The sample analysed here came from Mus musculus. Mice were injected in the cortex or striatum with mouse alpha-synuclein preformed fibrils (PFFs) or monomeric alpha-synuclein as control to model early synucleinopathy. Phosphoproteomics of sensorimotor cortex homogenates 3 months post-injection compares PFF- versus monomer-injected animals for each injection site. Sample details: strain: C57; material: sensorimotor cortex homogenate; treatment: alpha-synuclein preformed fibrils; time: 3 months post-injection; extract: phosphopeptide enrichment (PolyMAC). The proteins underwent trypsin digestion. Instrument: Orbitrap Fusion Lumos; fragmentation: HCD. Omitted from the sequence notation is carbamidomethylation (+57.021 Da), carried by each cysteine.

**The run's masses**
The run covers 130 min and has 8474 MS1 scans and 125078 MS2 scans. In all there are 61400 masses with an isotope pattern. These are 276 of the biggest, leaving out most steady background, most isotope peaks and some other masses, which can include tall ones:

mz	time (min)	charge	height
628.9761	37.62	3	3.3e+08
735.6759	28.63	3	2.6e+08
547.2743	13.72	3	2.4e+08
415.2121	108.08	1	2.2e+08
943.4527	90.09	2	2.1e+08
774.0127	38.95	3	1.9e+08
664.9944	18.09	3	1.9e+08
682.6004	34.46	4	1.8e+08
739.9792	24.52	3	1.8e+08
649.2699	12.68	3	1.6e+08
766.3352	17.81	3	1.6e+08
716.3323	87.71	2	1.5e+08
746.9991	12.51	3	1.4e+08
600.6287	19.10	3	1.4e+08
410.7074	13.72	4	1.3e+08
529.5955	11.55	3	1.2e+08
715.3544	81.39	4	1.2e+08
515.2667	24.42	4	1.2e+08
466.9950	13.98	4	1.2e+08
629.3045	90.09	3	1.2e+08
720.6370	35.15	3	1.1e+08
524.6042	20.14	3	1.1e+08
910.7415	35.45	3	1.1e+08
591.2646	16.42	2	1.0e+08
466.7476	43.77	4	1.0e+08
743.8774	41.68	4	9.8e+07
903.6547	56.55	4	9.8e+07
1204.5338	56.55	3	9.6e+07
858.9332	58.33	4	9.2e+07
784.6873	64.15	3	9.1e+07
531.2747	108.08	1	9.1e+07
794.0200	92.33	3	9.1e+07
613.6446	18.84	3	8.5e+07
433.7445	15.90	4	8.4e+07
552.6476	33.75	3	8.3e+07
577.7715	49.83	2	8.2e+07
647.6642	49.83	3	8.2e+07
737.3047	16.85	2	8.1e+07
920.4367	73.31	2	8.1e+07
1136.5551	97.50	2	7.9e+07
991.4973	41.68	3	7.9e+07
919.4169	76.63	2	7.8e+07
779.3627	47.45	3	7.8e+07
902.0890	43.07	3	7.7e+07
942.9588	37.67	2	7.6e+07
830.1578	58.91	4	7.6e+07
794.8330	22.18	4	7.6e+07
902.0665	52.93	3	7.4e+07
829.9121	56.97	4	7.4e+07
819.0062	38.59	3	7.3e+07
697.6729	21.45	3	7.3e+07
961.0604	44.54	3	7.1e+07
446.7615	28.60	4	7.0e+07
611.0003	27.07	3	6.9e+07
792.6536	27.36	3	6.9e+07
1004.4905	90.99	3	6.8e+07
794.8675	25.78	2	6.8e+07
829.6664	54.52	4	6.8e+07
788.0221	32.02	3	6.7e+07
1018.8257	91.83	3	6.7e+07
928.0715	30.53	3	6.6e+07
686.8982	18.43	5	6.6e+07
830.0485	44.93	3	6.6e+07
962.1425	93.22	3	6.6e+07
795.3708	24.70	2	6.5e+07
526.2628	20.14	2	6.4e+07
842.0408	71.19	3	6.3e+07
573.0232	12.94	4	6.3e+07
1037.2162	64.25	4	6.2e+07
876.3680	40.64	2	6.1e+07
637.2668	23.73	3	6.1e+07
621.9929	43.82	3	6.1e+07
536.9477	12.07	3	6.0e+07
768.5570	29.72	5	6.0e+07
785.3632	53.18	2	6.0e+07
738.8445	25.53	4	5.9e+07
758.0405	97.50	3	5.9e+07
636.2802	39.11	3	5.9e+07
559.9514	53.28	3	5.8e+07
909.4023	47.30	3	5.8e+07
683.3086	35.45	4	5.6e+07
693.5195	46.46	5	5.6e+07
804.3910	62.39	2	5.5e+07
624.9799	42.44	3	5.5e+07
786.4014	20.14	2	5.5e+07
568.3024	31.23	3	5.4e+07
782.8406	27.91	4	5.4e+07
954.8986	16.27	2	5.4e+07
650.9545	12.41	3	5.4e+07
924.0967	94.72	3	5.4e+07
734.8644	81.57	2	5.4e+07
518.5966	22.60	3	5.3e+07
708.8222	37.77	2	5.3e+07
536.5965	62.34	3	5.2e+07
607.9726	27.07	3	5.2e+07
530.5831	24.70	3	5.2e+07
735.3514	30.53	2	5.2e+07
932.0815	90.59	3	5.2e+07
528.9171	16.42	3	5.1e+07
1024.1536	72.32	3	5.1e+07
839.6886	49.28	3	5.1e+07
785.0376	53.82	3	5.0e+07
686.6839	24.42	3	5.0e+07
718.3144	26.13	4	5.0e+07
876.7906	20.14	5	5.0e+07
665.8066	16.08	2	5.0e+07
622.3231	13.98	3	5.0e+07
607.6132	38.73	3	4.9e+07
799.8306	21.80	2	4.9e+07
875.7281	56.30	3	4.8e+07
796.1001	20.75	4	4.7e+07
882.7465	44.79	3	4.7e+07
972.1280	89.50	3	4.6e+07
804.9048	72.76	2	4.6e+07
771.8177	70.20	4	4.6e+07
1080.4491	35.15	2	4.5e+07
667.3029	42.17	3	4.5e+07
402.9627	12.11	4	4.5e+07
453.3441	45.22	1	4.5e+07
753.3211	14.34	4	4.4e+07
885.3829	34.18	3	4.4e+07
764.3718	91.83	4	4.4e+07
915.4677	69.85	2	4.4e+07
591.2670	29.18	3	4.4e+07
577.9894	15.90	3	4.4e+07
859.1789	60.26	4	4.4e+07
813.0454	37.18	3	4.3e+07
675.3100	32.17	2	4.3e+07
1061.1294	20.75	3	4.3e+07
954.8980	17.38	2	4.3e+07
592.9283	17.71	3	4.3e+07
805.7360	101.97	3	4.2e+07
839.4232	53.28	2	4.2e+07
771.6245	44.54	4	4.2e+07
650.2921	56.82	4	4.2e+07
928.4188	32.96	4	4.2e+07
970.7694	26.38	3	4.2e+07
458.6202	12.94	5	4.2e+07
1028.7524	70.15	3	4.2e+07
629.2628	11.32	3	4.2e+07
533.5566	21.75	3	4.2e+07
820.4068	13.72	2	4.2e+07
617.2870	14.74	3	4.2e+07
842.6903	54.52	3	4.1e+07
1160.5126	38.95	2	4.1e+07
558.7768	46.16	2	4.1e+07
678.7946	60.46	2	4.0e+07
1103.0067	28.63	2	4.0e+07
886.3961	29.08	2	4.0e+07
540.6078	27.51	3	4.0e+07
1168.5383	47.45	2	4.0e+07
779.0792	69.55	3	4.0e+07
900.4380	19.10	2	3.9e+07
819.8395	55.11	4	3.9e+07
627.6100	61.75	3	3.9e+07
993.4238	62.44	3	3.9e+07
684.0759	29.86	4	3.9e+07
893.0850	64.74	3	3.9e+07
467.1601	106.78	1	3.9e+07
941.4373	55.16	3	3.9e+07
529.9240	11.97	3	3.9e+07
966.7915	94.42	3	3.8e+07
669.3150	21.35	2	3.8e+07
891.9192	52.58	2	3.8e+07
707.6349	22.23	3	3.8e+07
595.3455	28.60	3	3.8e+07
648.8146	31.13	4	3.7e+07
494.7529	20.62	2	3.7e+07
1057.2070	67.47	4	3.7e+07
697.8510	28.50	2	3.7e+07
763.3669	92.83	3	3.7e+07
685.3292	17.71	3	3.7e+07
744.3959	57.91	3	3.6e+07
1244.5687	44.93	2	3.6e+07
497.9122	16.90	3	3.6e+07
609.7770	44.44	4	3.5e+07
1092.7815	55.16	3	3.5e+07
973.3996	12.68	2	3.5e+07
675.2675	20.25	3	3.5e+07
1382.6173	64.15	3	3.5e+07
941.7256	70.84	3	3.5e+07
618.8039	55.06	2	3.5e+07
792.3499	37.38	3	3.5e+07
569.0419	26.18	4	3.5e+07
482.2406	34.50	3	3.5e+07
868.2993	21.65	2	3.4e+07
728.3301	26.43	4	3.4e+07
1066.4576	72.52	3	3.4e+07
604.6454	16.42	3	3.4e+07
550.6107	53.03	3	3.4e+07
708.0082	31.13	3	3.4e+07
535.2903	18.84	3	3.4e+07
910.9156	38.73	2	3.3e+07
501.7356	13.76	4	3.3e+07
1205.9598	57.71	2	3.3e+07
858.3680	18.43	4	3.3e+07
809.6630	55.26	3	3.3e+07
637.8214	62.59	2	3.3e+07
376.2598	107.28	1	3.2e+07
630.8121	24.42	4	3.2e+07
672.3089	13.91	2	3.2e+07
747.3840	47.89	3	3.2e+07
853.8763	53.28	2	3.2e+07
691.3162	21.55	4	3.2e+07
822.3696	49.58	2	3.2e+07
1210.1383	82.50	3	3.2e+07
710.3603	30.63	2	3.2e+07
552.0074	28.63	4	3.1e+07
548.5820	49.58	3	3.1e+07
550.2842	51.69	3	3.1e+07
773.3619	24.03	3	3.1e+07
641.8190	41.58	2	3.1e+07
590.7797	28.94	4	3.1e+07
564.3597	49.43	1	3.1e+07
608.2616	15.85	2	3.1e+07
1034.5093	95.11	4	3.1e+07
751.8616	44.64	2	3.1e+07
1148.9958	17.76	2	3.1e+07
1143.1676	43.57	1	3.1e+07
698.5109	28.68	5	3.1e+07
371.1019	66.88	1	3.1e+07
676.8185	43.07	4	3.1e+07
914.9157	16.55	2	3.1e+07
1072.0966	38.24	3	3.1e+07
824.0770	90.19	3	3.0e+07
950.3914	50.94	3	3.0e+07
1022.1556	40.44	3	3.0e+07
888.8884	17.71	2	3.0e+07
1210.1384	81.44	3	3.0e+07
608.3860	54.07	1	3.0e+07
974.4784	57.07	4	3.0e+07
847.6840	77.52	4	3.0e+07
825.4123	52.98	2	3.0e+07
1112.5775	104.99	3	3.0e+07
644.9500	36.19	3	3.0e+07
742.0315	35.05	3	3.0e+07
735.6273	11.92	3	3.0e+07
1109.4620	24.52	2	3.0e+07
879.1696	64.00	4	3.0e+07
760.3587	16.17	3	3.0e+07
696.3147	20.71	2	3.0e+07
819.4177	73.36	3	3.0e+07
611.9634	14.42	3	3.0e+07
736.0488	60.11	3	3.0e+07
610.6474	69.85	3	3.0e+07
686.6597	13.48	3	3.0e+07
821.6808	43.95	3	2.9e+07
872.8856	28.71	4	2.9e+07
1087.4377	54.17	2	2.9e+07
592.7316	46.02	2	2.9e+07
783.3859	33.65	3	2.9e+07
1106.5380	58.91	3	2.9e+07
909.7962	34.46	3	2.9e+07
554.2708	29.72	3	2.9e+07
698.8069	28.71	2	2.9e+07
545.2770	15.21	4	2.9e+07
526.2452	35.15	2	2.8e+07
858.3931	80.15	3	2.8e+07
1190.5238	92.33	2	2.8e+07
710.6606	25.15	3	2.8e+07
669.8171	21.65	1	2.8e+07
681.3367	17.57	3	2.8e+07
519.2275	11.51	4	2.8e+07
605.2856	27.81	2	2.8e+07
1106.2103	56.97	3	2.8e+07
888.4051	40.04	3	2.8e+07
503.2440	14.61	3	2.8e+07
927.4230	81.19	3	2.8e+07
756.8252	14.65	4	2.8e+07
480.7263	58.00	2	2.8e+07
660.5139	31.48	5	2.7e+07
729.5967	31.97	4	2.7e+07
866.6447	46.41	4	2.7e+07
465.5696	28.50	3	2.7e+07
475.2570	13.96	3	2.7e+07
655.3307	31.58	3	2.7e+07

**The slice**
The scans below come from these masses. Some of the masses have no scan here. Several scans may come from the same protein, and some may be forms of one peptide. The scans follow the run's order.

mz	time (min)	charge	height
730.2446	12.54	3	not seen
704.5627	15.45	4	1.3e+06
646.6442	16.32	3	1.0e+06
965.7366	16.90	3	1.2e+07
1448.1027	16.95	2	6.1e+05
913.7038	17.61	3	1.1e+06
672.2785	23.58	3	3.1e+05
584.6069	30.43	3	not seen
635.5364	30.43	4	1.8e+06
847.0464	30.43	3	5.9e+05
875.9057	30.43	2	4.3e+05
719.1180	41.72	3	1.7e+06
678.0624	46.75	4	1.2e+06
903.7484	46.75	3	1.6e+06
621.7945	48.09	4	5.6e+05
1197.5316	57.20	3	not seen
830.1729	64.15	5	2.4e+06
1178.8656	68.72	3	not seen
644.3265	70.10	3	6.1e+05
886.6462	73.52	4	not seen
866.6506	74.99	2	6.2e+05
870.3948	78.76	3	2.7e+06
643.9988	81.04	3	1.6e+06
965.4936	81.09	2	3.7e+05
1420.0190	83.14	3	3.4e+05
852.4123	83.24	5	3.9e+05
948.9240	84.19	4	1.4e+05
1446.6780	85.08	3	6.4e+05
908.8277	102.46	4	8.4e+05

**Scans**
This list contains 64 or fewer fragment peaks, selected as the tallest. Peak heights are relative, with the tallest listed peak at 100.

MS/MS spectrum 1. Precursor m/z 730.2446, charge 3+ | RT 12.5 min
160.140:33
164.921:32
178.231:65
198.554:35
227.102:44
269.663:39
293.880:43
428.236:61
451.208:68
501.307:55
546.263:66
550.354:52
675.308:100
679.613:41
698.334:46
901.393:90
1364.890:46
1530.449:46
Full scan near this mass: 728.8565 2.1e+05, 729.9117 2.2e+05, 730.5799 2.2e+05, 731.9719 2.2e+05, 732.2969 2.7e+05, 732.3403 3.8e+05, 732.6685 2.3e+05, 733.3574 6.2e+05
Match: RES(+79.97)DES(+79.97)GES(+79.97)APEEGGEGAR (toss-up)
Source protein: Autophagy-related protein 9A (Atg9a, Q68FE2), if the peptide is right
Assigned peaks:
y(6)	546.263
y(7) +E	675.308
y(9) +PE	901.393
y(9)(2+)	451.208

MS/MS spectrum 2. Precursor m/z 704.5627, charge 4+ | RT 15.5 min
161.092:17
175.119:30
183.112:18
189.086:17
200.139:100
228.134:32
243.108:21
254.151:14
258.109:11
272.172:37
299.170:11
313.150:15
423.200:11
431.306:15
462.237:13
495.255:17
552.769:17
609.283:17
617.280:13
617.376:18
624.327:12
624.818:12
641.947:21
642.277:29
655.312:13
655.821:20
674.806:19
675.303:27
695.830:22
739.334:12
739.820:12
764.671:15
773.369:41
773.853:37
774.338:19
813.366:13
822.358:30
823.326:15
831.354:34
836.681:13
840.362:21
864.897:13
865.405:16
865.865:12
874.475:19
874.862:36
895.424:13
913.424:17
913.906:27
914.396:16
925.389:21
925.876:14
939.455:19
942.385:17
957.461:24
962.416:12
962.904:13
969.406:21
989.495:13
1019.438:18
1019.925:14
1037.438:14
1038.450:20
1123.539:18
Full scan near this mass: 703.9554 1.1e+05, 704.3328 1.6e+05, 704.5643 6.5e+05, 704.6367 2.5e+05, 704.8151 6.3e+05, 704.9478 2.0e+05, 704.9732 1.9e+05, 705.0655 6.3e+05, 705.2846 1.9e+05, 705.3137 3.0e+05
Match: NLAKPGVTSTSDS(+79.97)EDEDDQEGEKKR (toss-up) or NLAKPGVTSTS(+79.97)DSEDEDDQEGEKKR (toss-up)
Localization is not certain.
Source protein: PC4 and SFRS1-interacting protein (Psip1, Q99JF8)
Assigned peaks, taking the likeliest candidate:
y(1) +R	175.119
y(3) +KK	431.306
y(5) +GE	617.376
y(7) +QE	874.475
y(8) +D	989.495
y(8)(2+)	495.255
y(9)(2+) +D	552.769
y(10)(2+) +E	617.280
y(11)(2+) +D	674.806
y(12)(2+) +E	739.334
b(2) +NL	228.134
b(3) +A	299.170
y(14)-98(2+)	831.354
y(15)-98(2+)	874.862
y(16)-98(2+)	925.389
y(18)-98(2+)	1019.438
b(5)-17(2+)	254.151
b(17)-98(2+)	864.897
a(2)	200.139
y(11)(2+) M+1	675.303
b(17)-98(2+) M+1	865.405

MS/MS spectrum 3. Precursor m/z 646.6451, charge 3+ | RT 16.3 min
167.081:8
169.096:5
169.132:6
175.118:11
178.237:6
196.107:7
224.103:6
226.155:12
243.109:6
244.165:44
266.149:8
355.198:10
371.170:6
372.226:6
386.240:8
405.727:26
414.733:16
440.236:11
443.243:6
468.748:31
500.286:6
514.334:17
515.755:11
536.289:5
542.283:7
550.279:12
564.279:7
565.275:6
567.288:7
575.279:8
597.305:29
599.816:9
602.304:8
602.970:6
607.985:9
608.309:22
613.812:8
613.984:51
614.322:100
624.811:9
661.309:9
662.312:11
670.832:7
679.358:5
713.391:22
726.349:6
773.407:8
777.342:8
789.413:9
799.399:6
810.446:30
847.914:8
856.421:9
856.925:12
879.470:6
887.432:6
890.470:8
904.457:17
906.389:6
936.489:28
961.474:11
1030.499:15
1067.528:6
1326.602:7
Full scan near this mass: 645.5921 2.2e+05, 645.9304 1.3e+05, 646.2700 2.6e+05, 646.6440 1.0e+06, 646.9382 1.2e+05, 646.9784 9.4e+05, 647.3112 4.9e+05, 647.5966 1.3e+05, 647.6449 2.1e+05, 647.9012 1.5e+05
Match: unidentified

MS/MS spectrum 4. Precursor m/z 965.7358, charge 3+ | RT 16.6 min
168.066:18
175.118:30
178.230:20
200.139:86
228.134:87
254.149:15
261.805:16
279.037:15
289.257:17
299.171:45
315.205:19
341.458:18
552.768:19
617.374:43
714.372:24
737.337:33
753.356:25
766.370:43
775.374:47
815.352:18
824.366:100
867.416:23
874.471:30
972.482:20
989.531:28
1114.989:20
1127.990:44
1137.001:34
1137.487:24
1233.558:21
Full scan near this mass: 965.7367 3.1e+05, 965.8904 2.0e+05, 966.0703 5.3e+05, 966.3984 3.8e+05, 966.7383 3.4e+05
Match: NLAKPGVTSTS(+79.97)DS(+79.97)EDEDDQEGEKKR (long shot) or NLAKPGVTS(+79.97)TS(+79.97)DSEDEDDQEGEKKR (long shot) or NLAKPGVTS(+79.97)TSDS(+79.97)EDEDDQEGEKKR (long shot) or NLAKPGVT(+79.97)STS(+79.97)DSEDEDDQEGEKKR (long shot)
Localization is not certain.
Source protein: PC4 and SFRS1-interacting protein (Psip1, Q99JF8), if the peptide is right
Assigned peaks, taking the likeliest candidate:
y(1) +R	175.118
y(5)	617.374
y(7) +QE	874.471
y(9)(2+) +DD	552.768
y(10) +E	1233.558
b(2) +NL	228.134
b(3) +A	299.171
y(8)-17	972.482
b(5)-17(2+)	254.149
a(2)	200.139

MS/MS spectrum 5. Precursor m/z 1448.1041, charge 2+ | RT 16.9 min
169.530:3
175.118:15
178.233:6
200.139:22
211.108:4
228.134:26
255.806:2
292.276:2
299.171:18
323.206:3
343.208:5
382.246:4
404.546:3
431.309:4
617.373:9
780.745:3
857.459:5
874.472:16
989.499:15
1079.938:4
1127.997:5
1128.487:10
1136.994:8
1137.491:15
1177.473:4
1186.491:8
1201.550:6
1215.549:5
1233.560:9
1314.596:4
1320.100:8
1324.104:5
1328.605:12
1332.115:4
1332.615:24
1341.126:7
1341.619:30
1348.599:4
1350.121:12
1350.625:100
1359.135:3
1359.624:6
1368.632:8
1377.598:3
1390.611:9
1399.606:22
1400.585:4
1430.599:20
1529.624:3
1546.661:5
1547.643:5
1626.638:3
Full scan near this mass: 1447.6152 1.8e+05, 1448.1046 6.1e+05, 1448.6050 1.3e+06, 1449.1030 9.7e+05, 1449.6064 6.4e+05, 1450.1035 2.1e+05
Match: NLAKPGVTSTS(+79.97)DS(+79.97)EDEDDQEGEKKR (long shot) or NLAKPGVTS(+79.97)TSDS(+79.97)EDEDDQEGEKKR (long shot) or NLAKPGVTST(+79.97)SDS(+79.97)EDEDDQEGEKKR (long shot) or NLAKPGVT(+79.97)STSDS(+79.97)EDEDDQEGEKKR (long shot)
Localization is not certain.
Source protein: PC4 and SFRS1-interacting protein (Psip1, Q99JF8), if the peptide is right
Assigned peaks, taking the likeliest candidate:
y(1) +R	175.118
y(3) +KK	431.309
y(5) +GE	617.373
y(7) +QE	874.472
y(8) +D	989.499
y(10) +ED	1233.560
y(11) +D	1348.599
b(2) +NL	228.134
b(3) +A	299.171
y(10)-18	1215.549
y(13)-98	1546.661
y(13)-18	1626.638
b(2)-17	211.108
a(2)	200.139
KPGV internal	382.246

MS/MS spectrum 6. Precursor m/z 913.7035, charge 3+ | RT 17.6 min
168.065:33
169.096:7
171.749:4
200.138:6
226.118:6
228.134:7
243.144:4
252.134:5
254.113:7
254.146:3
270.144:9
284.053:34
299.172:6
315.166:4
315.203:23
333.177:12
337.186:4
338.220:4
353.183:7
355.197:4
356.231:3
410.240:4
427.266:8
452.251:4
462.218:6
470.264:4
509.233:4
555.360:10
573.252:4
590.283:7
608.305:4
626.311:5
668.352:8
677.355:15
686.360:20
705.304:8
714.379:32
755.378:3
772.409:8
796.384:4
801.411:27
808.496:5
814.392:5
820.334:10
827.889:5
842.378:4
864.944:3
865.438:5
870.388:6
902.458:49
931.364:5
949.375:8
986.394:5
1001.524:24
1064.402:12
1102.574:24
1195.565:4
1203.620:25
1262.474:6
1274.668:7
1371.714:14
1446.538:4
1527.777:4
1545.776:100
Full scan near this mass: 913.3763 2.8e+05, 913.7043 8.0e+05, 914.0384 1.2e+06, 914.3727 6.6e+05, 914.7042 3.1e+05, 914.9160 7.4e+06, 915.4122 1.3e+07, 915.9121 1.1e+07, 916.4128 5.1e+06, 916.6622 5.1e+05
Match: KNLAKPGVTSTS(+79.97)DS(+79.97)EDEDDQEGEK (long shot) or KNLAKPGVTS(+79.97)TSDS(+79.97)EDEDDQEGEK (long shot) or KNLAKPGVT(+79.97)STSDS(+79.97)EDEDDQEGEK (long shot) or KNLAKPGVTST(+79.97)SDS(+79.97)EDEDDQEGEK (long shot)
Localization is not certain.
Source protein: PC4 and SFRS1-interacting protein (Psip1, Q99JF8), if the peptide is right
Assigned peaks, taking the likeliest candidate:
y(3) +GEK	333.177
y(4) +E	462.218
y(5) +Q	590.283
y(6) +D	705.304
y(7) +D	820.334
y(8) +E	949.375
y(9) +D	1064.402
b(2) +KN	243.144
b(3) +L	356.231
b(4) +A	427.266
b(5) +K	555.360
b(8) +PGV	808.496
y(3)-18	315.166
y(5)-17	573.252
y(8)-18	931.364
y(11)-98	1262.474
b(2)-17	226.118
b(3)-18	338.220
b(4)-17	410.240

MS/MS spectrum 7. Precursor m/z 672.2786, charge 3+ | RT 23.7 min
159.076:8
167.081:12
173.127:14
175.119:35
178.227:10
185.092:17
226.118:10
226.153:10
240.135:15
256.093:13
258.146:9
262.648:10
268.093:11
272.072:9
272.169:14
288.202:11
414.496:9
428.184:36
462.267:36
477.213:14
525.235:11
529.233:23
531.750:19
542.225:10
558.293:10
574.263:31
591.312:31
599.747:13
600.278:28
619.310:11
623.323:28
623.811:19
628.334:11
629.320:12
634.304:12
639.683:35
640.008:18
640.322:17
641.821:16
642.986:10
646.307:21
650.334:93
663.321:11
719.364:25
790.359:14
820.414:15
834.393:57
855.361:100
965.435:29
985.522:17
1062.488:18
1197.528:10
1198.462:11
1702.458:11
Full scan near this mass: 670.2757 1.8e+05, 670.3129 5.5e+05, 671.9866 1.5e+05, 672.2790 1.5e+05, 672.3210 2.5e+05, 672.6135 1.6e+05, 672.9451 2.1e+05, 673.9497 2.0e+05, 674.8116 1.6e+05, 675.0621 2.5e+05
Match: RDEQAAS(+79.97)DPMDQETVSR (near certain)
Source protein: Protein MON2 homolog (Mon2, Q80TL7)
Assigned peaks:
y(1) +R	175.119
y(4) +TVS	462.267
y(5) +E	591.312
y(6) +Q	719.364
y(7) +D	834.393
y(8) +M	965.435
y(9) +P	1062.488
y(9)(2+)	531.750
b(4)	529.233
b(5) +A	600.278
b(8)-98	855.361
b(8)-98(2+)	428.184
b(10)-98(2+)	542.225
b(11)-98	1198.462
b(11)-98(2+)	599.747

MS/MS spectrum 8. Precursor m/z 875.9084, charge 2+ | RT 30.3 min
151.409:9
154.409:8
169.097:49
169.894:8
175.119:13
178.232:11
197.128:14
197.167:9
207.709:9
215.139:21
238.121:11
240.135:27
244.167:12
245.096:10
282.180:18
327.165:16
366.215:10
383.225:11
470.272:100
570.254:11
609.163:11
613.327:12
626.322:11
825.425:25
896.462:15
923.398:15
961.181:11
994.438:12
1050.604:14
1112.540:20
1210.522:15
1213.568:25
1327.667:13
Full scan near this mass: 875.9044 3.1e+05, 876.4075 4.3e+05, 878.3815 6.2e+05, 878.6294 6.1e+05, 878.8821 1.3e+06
Match: GTPALTSEAAQSS(+79.97)PPTR (very likely) or GTPALTSEAAQS(+79.97)SPPTR (long shot)
Localization is not certain.
Source protein: Ras-associating and dilute domain-containing protein (Radil, Q69Z89)
Assigned peaks, taking the likeliest candidate:
y(1) +R	175.119
y(4) +PPT	470.272
y(8)	923.398
y(9) +A	994.438
y(11) +SE	1210.522
b(4)	327.165
y(6)-98	626.322
y(8)-98	825.425
y(9)-98	896.462
y(11)-98	1112.540
y(12)-98	1213.568
b(3)-18	238.121
PA internal	169.097
LT-18 internal	197.128
LT internal	215.139
PAL internal	282.180

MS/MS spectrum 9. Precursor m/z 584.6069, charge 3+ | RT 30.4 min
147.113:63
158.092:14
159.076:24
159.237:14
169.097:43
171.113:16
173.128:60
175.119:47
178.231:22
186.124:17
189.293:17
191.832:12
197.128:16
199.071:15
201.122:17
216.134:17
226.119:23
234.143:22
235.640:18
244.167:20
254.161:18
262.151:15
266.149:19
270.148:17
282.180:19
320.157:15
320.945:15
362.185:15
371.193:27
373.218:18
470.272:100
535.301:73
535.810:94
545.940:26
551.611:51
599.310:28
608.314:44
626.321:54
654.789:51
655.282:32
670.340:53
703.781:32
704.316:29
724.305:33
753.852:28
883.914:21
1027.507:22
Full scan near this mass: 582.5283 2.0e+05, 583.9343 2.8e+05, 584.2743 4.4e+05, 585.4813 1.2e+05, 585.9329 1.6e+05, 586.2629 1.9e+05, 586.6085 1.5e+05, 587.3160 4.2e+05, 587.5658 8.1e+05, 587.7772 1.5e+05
Match: GTPALTSEAAQSS(+79.97)PPTR isolated at M+1 (likely) or GTPALTSEAAQS(+79.97)SPPTR isolated at M+1 (long shot)
Localization is not certain.
Source protein: Ras-associating and dilute domain-containing protein (Radil, Q69Z89), if the peptide is right
Assigned peaks, taking the likeliest candidate:
y(1) +R	175.119
y(3) +PT	373.218
y(4) +P	470.272
y(4)(2+)	235.640
y(6) +SS(+79.97)	724.305
b(2) +GT	159.076
b(11)	1027.507
y(1)-17	158.092
y(5)-98(2+)	270.148
y(6)-98	626.321
y(13)-17(2+)	704.316
precursor-98(3+)	551.611
PAL internal	282.180

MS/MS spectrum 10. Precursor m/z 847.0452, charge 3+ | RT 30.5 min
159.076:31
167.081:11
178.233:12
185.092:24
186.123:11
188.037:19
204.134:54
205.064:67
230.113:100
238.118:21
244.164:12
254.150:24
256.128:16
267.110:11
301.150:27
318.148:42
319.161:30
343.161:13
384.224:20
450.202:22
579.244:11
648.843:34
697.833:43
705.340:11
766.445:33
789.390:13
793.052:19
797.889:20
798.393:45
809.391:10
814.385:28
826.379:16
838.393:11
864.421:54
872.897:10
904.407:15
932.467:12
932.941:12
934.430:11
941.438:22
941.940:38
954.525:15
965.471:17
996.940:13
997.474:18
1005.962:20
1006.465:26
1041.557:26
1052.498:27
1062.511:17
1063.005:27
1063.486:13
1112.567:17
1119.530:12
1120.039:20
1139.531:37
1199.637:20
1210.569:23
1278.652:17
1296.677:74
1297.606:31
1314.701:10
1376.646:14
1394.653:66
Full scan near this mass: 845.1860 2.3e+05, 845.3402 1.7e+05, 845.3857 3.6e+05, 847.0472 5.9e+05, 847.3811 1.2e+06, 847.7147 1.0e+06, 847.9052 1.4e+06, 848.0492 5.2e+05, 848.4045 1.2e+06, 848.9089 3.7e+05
Match: GM(+15.99)IIEHEGDRPASKT(+79.97)EIEMDGK (very likely) or GM(+15.99)IIEHEGDRPAS(+79.97)KTEIEMDGK (long shot)
Localization is not certain.
Source protein: Sodium/calcium exchanger 1 (Q9ET74)
Assigned peaks, taking the likeliest candidate:
y(2) +GK	204.134
y(3) +D	319.161
y(4) +M	450.202
y(5) +E	579.244
b(2) +GM(+15.99)	205.064
b(3) +I	318.148
b(7)	826.379
y(2)-18	186.123
y(3)-18	301.150
y(8)-98	904.407
y(10)-98	1119.530
y(17)-98(2+)	941.438
y(18)-98(2+)	1005.962
y(19)-98(2+)	1062.511
b(3)-64	254.150
b(9)-64	934.430
precursor-98(3+)	814.385
PAS-18 internal	238.118
PAS internal	256.128
PASK internal	384.224
y(17)-98(2+) M+1	941.940
y(18)-98(2+) M+1	1006.465
y(19)-98(2+) M+1	1063.005

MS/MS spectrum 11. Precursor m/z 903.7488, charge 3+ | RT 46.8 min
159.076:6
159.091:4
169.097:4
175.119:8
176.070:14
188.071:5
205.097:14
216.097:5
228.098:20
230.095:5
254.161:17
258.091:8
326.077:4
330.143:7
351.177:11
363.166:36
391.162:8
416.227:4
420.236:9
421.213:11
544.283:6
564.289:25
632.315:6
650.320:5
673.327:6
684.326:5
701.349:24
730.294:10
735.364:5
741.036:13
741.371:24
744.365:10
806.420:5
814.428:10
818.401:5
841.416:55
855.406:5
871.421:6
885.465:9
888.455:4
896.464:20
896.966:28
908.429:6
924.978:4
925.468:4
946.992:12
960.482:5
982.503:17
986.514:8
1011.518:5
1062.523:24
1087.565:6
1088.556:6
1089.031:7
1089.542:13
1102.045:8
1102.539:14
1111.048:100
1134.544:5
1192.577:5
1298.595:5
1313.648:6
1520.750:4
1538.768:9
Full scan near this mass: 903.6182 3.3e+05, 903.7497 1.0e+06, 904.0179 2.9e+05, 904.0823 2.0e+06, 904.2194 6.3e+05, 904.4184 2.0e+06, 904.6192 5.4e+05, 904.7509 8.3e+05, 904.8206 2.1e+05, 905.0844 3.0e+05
Match: SAS(+79.97)YPCATPRPGAPETTALHGGFQR (very likely) or S(+79.97)ASYPCATPRPGAPETTALHGGFQR (long shot)
Localization is not certain.
Source protein: Autophagy-related protein 9A (Atg9a, Q68FE2)
Assigned peaks, taking the likeliest candidate:
y(1) +R	175.119
y(5)	564.289
y(6) +H	701.349
y(6)(2+)	351.177
y(7) +L	814.428
y(8) +A	885.465
y(9) +T	986.514
y(10) +T	1087.565
y(10)(2+)	544.283
y(12) +PE	1313.648
y(15) +PGA	1538.768
y(17)(2+) +PR	896.464
y(18)(2+) +T	946.992
y(19)(2+) +A	982.503
y(20)(2+) +C	1062.523
y(21)(2+) +P	1111.048
y(22)(2+) +Y	1192.577
b(2) +SA	159.076
b(3) +S(+79.97)	326.077
y(6)-17	684.326
y(15)-18	1520.750
y(21)-18(2+)	1102.045
y(21)-17(2+)	1102.539
b(3)-98	228.098
b(4)-98	391.162
b(13)-98	1298.595
AP internal	169.097
GF internal	205.097
PC-28 internal	230.095
PR internal	254.161
PC internal	258.091
y(17)(2+) M+1	896.966

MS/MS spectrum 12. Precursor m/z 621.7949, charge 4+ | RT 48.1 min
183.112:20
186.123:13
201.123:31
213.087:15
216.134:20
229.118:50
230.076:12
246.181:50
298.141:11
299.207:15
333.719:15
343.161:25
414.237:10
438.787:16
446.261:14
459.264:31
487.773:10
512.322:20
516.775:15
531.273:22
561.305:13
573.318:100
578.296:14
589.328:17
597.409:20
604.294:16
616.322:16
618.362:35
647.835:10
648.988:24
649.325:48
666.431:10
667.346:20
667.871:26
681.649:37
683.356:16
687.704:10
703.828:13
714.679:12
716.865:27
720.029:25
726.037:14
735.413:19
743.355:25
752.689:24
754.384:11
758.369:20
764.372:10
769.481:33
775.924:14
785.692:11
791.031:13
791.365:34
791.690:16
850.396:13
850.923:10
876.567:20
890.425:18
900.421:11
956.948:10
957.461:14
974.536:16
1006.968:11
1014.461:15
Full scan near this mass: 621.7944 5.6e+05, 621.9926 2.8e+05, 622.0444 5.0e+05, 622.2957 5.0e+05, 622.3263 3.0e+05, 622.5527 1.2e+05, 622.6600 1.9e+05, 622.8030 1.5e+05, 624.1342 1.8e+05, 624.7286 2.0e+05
Match: LDNVGETRS(+79.97)PQDRS(+79.97)PILAEVK (likely) or LDNVGET(+79.97)RSPQDRS(+79.97)PILAEVK (long shot)
Localization is not certain.
Source protein: Voltage-gated delayed rectifier potassium channel KCNH1 (Kcnh1, Q60603)
Assigned peaks, taking the likeliest candidate:
y(2) +VK	246.181
y(4) +AE	446.261
y(7) +PIL	769.481
y(12)(2+)	716.865
y(17)(3+)	681.649
y(18)(3+) +V	714.679
y(19)(3+) +N	752.689
y(20)(3+) +D	791.031
b(2) +LD	229.118
b(3) +N	343.161
y(12)-98(2+)	667.871
y(13)-18(2+)	791.365
a(2)	201.123

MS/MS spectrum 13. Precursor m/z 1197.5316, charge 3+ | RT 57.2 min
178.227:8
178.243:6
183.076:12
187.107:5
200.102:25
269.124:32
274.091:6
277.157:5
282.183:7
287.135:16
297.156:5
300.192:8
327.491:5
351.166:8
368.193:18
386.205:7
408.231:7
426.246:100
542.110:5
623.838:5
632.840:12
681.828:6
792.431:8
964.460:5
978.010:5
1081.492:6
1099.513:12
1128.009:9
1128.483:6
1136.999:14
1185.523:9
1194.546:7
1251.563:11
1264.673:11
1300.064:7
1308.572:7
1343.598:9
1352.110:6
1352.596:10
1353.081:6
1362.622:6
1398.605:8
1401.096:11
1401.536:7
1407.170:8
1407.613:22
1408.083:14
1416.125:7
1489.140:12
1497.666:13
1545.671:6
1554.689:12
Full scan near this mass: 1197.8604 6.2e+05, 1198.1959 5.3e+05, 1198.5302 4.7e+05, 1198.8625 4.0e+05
Match: AQSVLYQSDLDESESCTAEDGATSRPLSS(+79.97)PPGR (likely) or AQSVLYQSDLDESESCTAEDGATSRPLS(+79.97)SPPGR (long shot)
Localization is not certain.
Source protein: Adhesion G protein-coupled receptor L1 (Adgrl1, Q80TR1)
Assigned peaks, taking the likeliest candidate:
y(4)	426.246
y(13)(2+)	681.828
y(24)(2+)	1300.064
y(26)(2+) +SD	1401.096
b(2) +AQ	200.102
b(3) +S	287.135
b(4) +V	386.205
y(8)-98	792.431
y(13)-98	1264.673
y(13)-98(2+)	632.840
y(19)-98(2+)	964.460
y(22)-98(2+)	1136.999
y(25)-98(2+)	1308.572
y(26)-98(2+)	1352.110
y(27)-98(2+)	1416.125
y(28)-98(2+)	1497.666
b(2)-17	183.076
b(3)-18	269.124
b(4)-18	368.193
SV internal	187.107
LY internal	277.157
SVL-18 internal	282.183
SVL internal	300.192

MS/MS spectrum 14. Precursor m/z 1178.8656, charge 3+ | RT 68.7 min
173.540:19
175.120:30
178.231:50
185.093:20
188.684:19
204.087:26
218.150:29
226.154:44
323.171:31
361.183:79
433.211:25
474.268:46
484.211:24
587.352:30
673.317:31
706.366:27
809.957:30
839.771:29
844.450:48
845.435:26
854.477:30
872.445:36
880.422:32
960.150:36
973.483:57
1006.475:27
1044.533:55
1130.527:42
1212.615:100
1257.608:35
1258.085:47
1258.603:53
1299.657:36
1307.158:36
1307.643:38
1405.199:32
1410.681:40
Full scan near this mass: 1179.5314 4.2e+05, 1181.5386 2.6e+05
Match: VDGPDVALKDS(+79.97)DQVAQSDGEESPAAEEQLLGER (toss-up) or VDGPDVALKDSDQVAQS(+79.97)DGEESPAAEEQLLGER (long shot) or VDGPDVALKDSDQVAQSDGEES(+79.97)PAAEEQLLGER (long shot)
Localization is not certain.
Source protein: Protein transport protein Sec31A (Sec31a, Q3UPL0)
Assigned peaks, taking the likeliest candidate:
y(1) +R	175.120
y(3) +GE	361.183
y(4) +L	474.268
y(5) +L	587.352
y(7) +EQ	844.450
y(9) +AE	1044.533
y(11) +PA	1212.615
y(12) +S	1299.657
y(13)-18	1410.681

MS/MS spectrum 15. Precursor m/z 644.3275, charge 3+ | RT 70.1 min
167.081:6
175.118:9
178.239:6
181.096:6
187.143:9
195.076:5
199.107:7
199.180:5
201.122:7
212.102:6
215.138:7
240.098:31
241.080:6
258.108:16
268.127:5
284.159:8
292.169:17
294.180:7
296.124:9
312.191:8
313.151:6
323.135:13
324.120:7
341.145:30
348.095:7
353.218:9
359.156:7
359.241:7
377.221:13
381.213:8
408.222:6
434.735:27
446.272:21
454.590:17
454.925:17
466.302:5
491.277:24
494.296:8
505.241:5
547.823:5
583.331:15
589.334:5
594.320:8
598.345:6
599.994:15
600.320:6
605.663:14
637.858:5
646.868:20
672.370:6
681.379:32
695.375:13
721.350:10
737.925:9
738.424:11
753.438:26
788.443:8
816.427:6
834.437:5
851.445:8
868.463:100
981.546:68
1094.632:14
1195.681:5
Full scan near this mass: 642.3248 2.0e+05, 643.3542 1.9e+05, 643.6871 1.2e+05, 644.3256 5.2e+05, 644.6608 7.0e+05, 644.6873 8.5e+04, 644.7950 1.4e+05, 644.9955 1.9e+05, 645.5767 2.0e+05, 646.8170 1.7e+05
Match: EQTLSPT(+79.97)IIN(+0.98)GLHSIAR (very likely)
Source protein: Protein transport protein Sec31A (Sec31a, Q3UPL0)
Assigned peaks:
y(1) +R	175.118
y(3) +IA	359.241
y(4) +S	446.272
y(5) +H	583.331
y(5)(2+)	292.169
y(7) +GL	753.438
y(7)(2+)	377.221
y(8) +N(+0.98)	868.463
y(8)(2+)	434.735
y(9) +I	981.546
y(9)(2+)	491.277
y(10) +I	1094.632
y(10)(2+)	547.823
b(2) +EQ	258.108
b(3) +T	359.156
y(8)-17	851.445
y(11)-98(2+)	589.334
y(12)-98(2+)	637.858
y(13)-98(2+)	681.379
y(14)-98(2+)	737.925
y(15)-98(2+)	788.443
b(2)-18	240.098
b(2)-17	241.080
b(3)-18	341.145
TL-28 internal	187.143
LS internal	201.122
TL internal	215.138
PT(+79.97)II internal	505.241
y(14)-98(2+) M+1	738.424

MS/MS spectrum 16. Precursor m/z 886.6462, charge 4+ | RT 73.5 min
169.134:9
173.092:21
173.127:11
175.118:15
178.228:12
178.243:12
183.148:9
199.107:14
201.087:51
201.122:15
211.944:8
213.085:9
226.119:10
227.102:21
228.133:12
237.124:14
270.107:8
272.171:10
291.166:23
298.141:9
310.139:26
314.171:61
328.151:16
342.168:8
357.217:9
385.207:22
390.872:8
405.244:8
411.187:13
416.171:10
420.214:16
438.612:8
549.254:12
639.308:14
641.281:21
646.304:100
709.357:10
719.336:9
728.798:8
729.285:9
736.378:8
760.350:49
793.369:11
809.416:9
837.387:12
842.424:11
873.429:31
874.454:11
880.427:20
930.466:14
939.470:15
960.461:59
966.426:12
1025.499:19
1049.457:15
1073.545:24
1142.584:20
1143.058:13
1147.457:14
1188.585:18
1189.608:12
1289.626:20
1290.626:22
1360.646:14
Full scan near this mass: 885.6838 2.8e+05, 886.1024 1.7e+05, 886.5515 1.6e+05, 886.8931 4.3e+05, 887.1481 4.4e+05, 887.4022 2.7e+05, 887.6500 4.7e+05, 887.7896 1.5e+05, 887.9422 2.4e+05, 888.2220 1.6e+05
Match: AELAPETTET(+79.97)PVET(+79.97)PETVQATDLSLNPEEGSK (long shot) or AELAPET(+79.97)TET(+79.97)PVETPETVQATDLSLNPEEGSK (long shot) or AELAPETT(+79.97)ET(+79.97)PVETPETVQATDLSLNPEEGSK (long shot) or AELAPET(+79.97)TETPVET(+79.97)PETVQATDLSLNPEEGSK (long shot)
Localization is not certain.
Source protein: Proline-rich transmembrane protein 2 (Prrt2, E9PUL5), if the peptide is right
Assigned peaks, taking the likeliest candidate:
y(3) +GSK	291.166
y(4) +E	420.214
y(5) +E	549.254
y(6) +P	646.304
y(7) +N	760.350
y(8) +L	873.429
y(9) +S	960.461
y(10) +L	1073.545
y(11) +D	1188.585
y(12) +T	1289.626
y(13) +A	1360.646
b(2) +AE	201.087
b(3) +L	314.171
b(4) +A	385.207
a(2)	173.092
TV-28 internal	173.127
PE-28 internal	199.107
TV internal	201.122
PE internal	227.102
VQ internal	228.133
APE internal	298.141
PET-18 internal	310.139
PET internal	328.151
y(12) M+1	1290.626

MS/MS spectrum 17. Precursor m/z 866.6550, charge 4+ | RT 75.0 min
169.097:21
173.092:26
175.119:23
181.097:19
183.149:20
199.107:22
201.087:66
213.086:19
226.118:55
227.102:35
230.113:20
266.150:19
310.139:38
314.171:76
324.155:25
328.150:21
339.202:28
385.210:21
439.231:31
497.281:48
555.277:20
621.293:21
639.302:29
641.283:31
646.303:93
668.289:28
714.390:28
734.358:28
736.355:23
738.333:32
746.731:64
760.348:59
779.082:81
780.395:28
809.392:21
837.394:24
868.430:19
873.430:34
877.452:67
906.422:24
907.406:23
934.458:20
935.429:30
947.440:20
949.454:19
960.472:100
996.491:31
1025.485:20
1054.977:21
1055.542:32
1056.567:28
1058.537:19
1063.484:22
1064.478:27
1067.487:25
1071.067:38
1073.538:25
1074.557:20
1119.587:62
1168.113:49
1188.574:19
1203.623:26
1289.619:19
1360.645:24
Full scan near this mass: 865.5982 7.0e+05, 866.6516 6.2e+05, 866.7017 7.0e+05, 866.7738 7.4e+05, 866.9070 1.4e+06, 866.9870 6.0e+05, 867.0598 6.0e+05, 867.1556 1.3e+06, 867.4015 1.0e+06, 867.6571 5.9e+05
Match: AELAPETTET(+79.97)PVETPETVQATDLSLNPEEGSK (toss-up) or AELAPETTETPVET(+79.97)PETVQATDLSLNPEEGSK (long shot) or AELAPETT(+79.97)ETPVETPETVQATDLSLNPEEGSK (long shot) or AELAPET(+79.97)TETPVETPETVQATDLSLNPEEGSK (long shot)
Localization is not certain.
Source protein: Proline-rich transmembrane protein 2 (Prrt2, E9PUL5)
Assigned peaks, taking the likeliest candidate:
y(6)	646.303
y(7) +N	760.348
y(8) +L	873.430
y(10) +LS	1073.538
y(11) +D	1188.574
y(12) +T	1289.619
b(2) +AE	201.087
b(3) +L	314.171
b(4) +A	385.210
y(10)-18	1055.542
y(14)-17(2+)	736.355
y(18)-17(2+)	949.454
b(10)-98	1025.485
a(2)	173.092
PET-18 internal	310.139
PET internal	328.150
PETVQ internal	555.277

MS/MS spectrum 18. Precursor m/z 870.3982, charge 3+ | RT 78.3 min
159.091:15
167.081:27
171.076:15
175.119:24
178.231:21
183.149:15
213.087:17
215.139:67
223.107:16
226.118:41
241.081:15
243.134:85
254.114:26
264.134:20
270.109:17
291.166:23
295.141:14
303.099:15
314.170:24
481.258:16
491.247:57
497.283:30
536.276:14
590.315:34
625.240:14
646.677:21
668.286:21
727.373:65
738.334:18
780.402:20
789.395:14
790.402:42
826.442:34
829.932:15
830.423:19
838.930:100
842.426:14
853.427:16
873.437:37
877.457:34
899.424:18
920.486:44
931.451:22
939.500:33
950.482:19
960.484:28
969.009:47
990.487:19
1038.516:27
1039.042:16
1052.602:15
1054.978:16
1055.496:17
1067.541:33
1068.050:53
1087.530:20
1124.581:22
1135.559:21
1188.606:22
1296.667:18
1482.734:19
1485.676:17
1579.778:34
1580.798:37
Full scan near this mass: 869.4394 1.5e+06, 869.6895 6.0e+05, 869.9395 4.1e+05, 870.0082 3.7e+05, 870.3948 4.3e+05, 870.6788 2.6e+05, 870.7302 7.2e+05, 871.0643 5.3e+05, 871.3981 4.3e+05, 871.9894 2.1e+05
Match: LEASYSDS(+79.97)PPGEEDLLVHVAEGSK (very likely) or LEASY(+79.97)SDSPPGEEDLLVHVAEGSK (long shot)
Localization is not certain.
Source protein: Autophagy-related protein 9A (Atg9a, Q68FE2)
Assigned peaks, taking the likeliest candidate:
y(3) +GSK	291.166
y(5) +AE	491.247
y(6) +V	590.315
y(7) +H	727.373
y(8) +V	826.442
y(10) +LL	1052.602
y(12) +ED	1296.667
y(14) +GE	1482.734
y(15) +P	1579.778
y(15)(2+)	790.402
y(16)(2+) +P	838.930
b(2) +LE	243.134
b(3) +A	314.170
y(16)-18(2+)	829.932
y(16)-17(2+)	830.423
y(17)-98(2+)	873.437
a(2)	215.139

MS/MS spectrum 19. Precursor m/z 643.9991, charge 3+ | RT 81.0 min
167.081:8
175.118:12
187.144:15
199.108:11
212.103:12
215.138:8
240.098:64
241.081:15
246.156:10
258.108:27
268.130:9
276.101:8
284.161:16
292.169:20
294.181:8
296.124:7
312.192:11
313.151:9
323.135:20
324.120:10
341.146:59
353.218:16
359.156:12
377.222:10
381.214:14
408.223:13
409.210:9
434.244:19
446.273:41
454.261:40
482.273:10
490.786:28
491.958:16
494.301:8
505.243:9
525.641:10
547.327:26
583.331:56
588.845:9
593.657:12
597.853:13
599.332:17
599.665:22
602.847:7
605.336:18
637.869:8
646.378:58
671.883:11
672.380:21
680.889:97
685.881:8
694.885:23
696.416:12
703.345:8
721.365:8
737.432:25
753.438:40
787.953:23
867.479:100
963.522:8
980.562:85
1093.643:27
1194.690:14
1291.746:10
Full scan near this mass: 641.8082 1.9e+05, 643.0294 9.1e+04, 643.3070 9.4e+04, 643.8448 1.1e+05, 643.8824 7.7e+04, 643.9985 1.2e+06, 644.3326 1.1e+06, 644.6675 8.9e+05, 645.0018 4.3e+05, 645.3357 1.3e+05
Against scan 15, this peptide measures about 0.99 Da lighter. Recurring here: that scan's b(2), b(3), y(1), y(4), y(5), y(5)(2+), y(7) and y(7)(2+). Moved by the same mass, divided by the ion's charge: scan 15's y(8) to 867.479, y(8)(2+) to 434.244, y(9) to 980.562, y(9)(2+) to 490.786, y(10) to 1093.643.
Match: EQTLS(+79.97)PTIINGLHSIAR (near certain)
Source protein: Protein transport protein Sec31A (Sec31a, Q3UPL0)
Assigned peaks:
y(1) +R	175.118
y(2) +A	246.156
y(4) +SI	446.273
y(5) +H	583.331
y(5)(2+)	292.169
y(6) +L	696.416
y(7) +G	753.438
y(7)(2+)	377.222
y(8) +N	867.479
y(8)(2+)	434.244
y(9) +I	980.562
y(9)(2+)	490.786
y(10) +I	1093.643
y(10)(2+)	547.327
y(11) +T	1194.690
y(11)(2+)	597.853
y(12) +P	1291.746
y(12)(2+)	646.378
b(2) +EQ	258.108
b(3) +T	359.156
y(9)-17(2+)	482.273
y(11)-18(2+)	588.845
y(12)-17(2+)	637.869
y(13)-98(2+)	680.889
y(13)-17(2+)	721.365
y(14)-98(2+)	737.432
y(15)-98(2+)	787.953
b(2)-18	240.098
b(2)-17	241.081
b(3)-18	341.146
TL-28 internal	187.144
PT internal	199.108
TL internal	215.138
PTI-18 internal	294.181
PTI internal	312.192

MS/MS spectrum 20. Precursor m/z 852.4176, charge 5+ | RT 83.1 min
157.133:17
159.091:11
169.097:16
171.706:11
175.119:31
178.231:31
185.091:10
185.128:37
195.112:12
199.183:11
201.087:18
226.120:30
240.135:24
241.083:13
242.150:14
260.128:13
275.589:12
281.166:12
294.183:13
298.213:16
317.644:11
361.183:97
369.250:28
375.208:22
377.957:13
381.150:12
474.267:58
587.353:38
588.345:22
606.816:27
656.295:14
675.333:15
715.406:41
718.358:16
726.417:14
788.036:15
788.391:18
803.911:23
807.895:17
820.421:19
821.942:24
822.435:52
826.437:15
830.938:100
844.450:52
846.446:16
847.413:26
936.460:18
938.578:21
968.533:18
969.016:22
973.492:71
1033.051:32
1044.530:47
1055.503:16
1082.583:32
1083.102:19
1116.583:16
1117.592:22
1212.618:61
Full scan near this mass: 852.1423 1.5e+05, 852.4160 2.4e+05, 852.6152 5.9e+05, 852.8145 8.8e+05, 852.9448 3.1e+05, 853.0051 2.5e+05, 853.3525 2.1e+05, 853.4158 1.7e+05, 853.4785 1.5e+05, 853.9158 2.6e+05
Match: IALALNKVDGPDVALKDSDQVAQSDGEES(+79.97)PAAEEQLLGER (likely) or IALALNKVDGPDVALKDSDQVAQS(+79.97)DGEESPAAEEQLLGER (long shot) or IALALNKVDGPDVALKDS(+79.97)DQVAQSDGEESPAAEEQLLGER (long shot)
Localization is not certain.
Source protein: Protein transport protein Sec31A (Sec31a, Q3UPL0)
Assigned peaks, taking the likeliest candidate:
y(1) +R	175.119
y(3) +GE	361.183
y(4) +L	474.267
y(5) +L	587.353
y(5)(2+)	294.183
y(6) +Q	715.406
y(7) +E	844.450
y(8) +E	973.492
y(9) +A	1044.530
y(11) +PA	1212.618
y(11)(2+)	606.816
b(2) +IA	185.128
b(3) +L	298.213
b(4) +A	369.250
b(9)	938.578
b(19)(2+)	968.533
b(22)(2+) +QVA	1117.592
y(7)-18	826.437
a(2)	157.133
PA internal	169.097
AE internal	201.087
PAA internal	240.135
QL internal	242.150

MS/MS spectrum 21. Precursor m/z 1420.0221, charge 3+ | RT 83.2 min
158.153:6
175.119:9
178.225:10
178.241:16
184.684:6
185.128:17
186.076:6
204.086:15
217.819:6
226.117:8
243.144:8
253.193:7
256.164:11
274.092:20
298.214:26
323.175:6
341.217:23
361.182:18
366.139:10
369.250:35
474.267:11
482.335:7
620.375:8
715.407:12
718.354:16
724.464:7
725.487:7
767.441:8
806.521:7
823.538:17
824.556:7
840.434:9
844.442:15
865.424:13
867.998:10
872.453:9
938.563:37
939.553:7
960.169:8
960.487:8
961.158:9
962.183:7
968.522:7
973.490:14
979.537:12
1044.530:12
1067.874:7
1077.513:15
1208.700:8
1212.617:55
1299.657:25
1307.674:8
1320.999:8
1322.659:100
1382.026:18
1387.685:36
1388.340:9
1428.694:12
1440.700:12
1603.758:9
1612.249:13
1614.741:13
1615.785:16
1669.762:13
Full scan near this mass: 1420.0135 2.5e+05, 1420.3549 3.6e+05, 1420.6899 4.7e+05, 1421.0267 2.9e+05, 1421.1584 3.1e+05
Match: IALALNKVDGPDVALKDSDQVAQS(+79.97)DGEESPAAEEQLLGER (likely) or IALALNKVDGPDVALKDS(+79.97)DQVAQSDGEESPAAEEQLLGER (long shot)
Localization is not certain.
Source protein: Protein transport protein Sec31A (Sec31a, Q3UPL0)
Assigned peaks, taking the likeliest candidate:
y(1) +R	175.119
y(3) +GE	361.182
y(4) +L	474.267
y(6) +QL	715.407
y(7) +E	844.442
y(8) +E	973.490
y(9) +A	1044.530
y(11) +PA	1212.617
y(12) +S	1299.657
y(13) +E	1428.694
y(15) +GE	1614.741
b(2) +IA	185.128
b(3) +L	298.214
b(4) +A	369.250
b(5) +L	482.335
b(7) +NK	724.464
b(8) +V	823.538
b(9) +D	938.563
b(19)(2+)	968.522
b(25)(2+)	1322.659
b(8)-17	806.521
NK internal	243.144
ALA internal	256.164

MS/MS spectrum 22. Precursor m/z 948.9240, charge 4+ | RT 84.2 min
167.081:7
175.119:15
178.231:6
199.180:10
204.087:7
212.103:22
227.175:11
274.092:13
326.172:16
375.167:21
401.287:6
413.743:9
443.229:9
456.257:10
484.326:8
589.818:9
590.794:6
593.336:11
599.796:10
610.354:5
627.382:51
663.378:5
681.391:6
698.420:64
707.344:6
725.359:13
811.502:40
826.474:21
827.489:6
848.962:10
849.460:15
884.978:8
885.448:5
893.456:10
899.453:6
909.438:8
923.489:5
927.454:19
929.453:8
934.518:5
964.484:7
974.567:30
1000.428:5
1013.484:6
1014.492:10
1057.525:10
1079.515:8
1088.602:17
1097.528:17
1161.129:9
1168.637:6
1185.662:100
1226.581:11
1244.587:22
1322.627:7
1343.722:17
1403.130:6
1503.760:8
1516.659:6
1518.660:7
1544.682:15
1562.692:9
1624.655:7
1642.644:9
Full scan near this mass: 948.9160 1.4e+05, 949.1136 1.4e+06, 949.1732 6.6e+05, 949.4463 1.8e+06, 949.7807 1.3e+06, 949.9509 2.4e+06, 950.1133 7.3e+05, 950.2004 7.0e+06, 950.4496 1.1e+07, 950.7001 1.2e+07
Match: LLEPLDLSGGDEDEGEAAGGPRGDNAS(+79.97)PS(+79.97)PSGTPLVR (toss-up)
Source protein: Superkiller complex protein 2 (Skic2, Q6NZR5), if the peptide is right
Assigned peaks:
y(1) +R	175.119
y(4) +PLV	484.326
y(8)	826.474
y(8)(2+)	413.743
b(2) +LL	227.175
b(6)	681.391
y(15)-98	1516.659
y(21)-98(2+)	1013.484
b(6)-18	663.378
a(2)	199.180

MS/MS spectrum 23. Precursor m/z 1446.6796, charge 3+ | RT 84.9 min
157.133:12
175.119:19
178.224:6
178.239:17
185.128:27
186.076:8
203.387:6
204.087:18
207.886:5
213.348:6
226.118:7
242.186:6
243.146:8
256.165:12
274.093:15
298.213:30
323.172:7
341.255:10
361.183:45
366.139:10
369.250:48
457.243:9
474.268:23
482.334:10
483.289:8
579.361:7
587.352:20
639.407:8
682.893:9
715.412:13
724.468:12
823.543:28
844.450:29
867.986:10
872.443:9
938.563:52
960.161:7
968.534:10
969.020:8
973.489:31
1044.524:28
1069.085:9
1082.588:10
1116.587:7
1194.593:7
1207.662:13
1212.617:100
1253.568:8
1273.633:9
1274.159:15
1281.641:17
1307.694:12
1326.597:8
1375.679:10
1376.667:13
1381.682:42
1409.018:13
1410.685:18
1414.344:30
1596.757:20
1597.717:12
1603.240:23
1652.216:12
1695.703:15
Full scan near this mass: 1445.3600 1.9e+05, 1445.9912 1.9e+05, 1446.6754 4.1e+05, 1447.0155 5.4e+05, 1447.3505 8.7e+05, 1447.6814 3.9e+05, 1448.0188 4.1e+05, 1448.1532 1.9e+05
Match: IALALNKVDGPDVALKDSDQVAQS(+79.97)DGEES(+79.97)PAAEEQLLGER (likely) or IALALNKVDGPDVALKDS(+79.97)DQVAQSDGEES(+79.97)PAAEEQLLGER (long shot)
Localization is not certain.
Source protein: Protein transport protein Sec31A (Sec31a, Q3UPL0)
Assigned peaks, taking the likeliest candidate:
y(1) +R	175.119
y(3) +GE	361.183
y(4) +L	474.268
y(5) +L	587.352
y(6) +Q	715.412
y(7) +E	844.450
y(8) +E	973.489
y(9) +A	1044.524
y(11) +PA	1212.617
b(2) +IA	185.128
b(3) +L	298.213
b(4) +A	369.250
b(5) +L	482.334
b(7) +NK	724.468
b(8) +V	823.543
b(9) +D	938.563
b(12) +GPD	1207.662
b(19)(2+)	968.534
y(4)-17	457.243
y(11)-18	1194.593
y(12)-98	1281.641
y(13)-98	1410.685
y(15)-98	1596.757
b(30)-18(2+)	1603.240
a(2)	157.133
a(4)	341.255
LK internal	242.186
NK internal	243.146
ALA internal	256.165

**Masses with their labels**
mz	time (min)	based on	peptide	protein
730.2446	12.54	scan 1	RES(+79.97)DES(+79.97)GES(+79.97)APEEGGEGAR (only a guess)	Atg9a, if the peptide is right
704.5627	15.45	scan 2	NLAKPGVTSTSDS(+79.97)EDEDDQEGEKKR (site uncertain)	Psip1
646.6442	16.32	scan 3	not assigned	-
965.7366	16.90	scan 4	NLAKPGVTSTS(+79.97)DS(+79.97)EDEDDQEGEKKR (only a guess)	Psip1, if the peptide is right
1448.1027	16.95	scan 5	NLAKPGVTSTS(+79.97)DS(+79.97)EDEDDQEGEKKR (only a guess)	Psip1, if the peptide is right
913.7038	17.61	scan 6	KNLAKPGVTSTS(+79.97)DS(+79.97)EDEDDQEGEK (only a guess)	Psip1, if the peptide is right
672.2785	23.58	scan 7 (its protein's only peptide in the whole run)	RDEQAAS(+79.97)DPMDQETVSR	Mon2 (rests on one peptide)
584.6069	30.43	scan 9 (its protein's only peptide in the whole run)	GTPALTSEAAQSS(+79.97)PPTR isolated at M+1 (uncertain)	Radil, if the peptide is right (rests on one peptide)
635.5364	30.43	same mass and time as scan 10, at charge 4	GM(+15.99)IIEHEGDRPASKT(+79.97)EIEMDGK (site uncertain)	Sodium/calcium exchanger 1 (Q9ET74)
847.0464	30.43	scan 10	GM(+15.99)IIEHEGDRPASKT(+79.97)EIEMDGK (site uncertain)	Sodium/calcium exchanger 1 (Q9ET74)
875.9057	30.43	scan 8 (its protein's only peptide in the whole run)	GTPALTSEAAQSS(+79.97)PPTR (site uncertain)	Radil (rests on one peptide)
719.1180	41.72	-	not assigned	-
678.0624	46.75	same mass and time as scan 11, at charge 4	SAS(+79.97)YPCATPRPGAPETTALHGGFQR (site uncertain)	Atg9a
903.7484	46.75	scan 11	SAS(+79.97)YPCATPRPGAPETTALHGGFQR (site uncertain)	Atg9a
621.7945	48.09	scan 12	LDNVGETRS(+79.97)PQDRS(+79.97)PILAEVK (site uncertain)	Kcnh1
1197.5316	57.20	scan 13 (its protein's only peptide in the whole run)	AQSVLYQSDLDESESCTAEDGATSRPLSS(+79.97)PPGR (site uncertain)	Adgrl1 (rests on one peptide)
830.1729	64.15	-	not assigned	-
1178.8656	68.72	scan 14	VDGPDVALKDS(+79.97)DQVAQSDGEESPAAEEQLLGER (site uncertain)	Sec31a
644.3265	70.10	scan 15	EQTLSPT(+79.97)IIN(+0.98)GLHSIAR	Sec31a
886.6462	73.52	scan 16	AELAPETTET(+79.97)PVET(+79.97)PETVQATDLSLNPEEGSK (only a guess)	Prrt2, if the peptide is right
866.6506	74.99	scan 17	AELAPETTET(+79.97)PVETPETVQATDLSLNPEEGSK (site uncertain)	Prrt2
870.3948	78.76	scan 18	LEASYSDS(+79.97)PPGEEDLLVHVAEGSK (site uncertain)	Atg9a
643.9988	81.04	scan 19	EQTLS(+79.97)PTIINGLHSIAR	Sec31a
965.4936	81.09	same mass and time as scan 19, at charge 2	EQTLS(+79.97)PTIINGLHSIAR	Sec31a
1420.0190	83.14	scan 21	IALALNKVDGPDVALKDSDQVAQS(+79.97)DGEESPAAEEQLLGER (site uncertain)	Sec31a
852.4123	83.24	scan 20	IALALNKVDGPDVALKDSDQVAQSDGEES(+79.97)PAAEEQLLGER (site uncertain)	Sec31a
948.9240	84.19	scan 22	LLEPLDLSGGDEDEGEAAGGPRGDNAS(+79.97)PS(+79.97)PSGTPLVR (uncertain)	Skic2, if the peptide is right
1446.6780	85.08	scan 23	IALALNKVDGPDVALKDSDQVAQS(+79.97)DGEES(+79.97)PAAEEQLLGER (site uncertain)	Sec31a
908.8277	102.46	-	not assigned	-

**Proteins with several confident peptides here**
- Scans 11 and 18: 2 peptides of Autophagy-related protein 9A (Atg9a, Q68FE2). These scans cover residues 11-34 and 759-783 of its 839 residues. Scan 1 may belong here too.
- Scans 14, 15, 19, 20, 21 and 23: 3 peptides of Protein transport protein Sec31A (Sec31a, Q3UPL0). These scans cover residues 503-542 and 1169-1185 of its 1230 residues.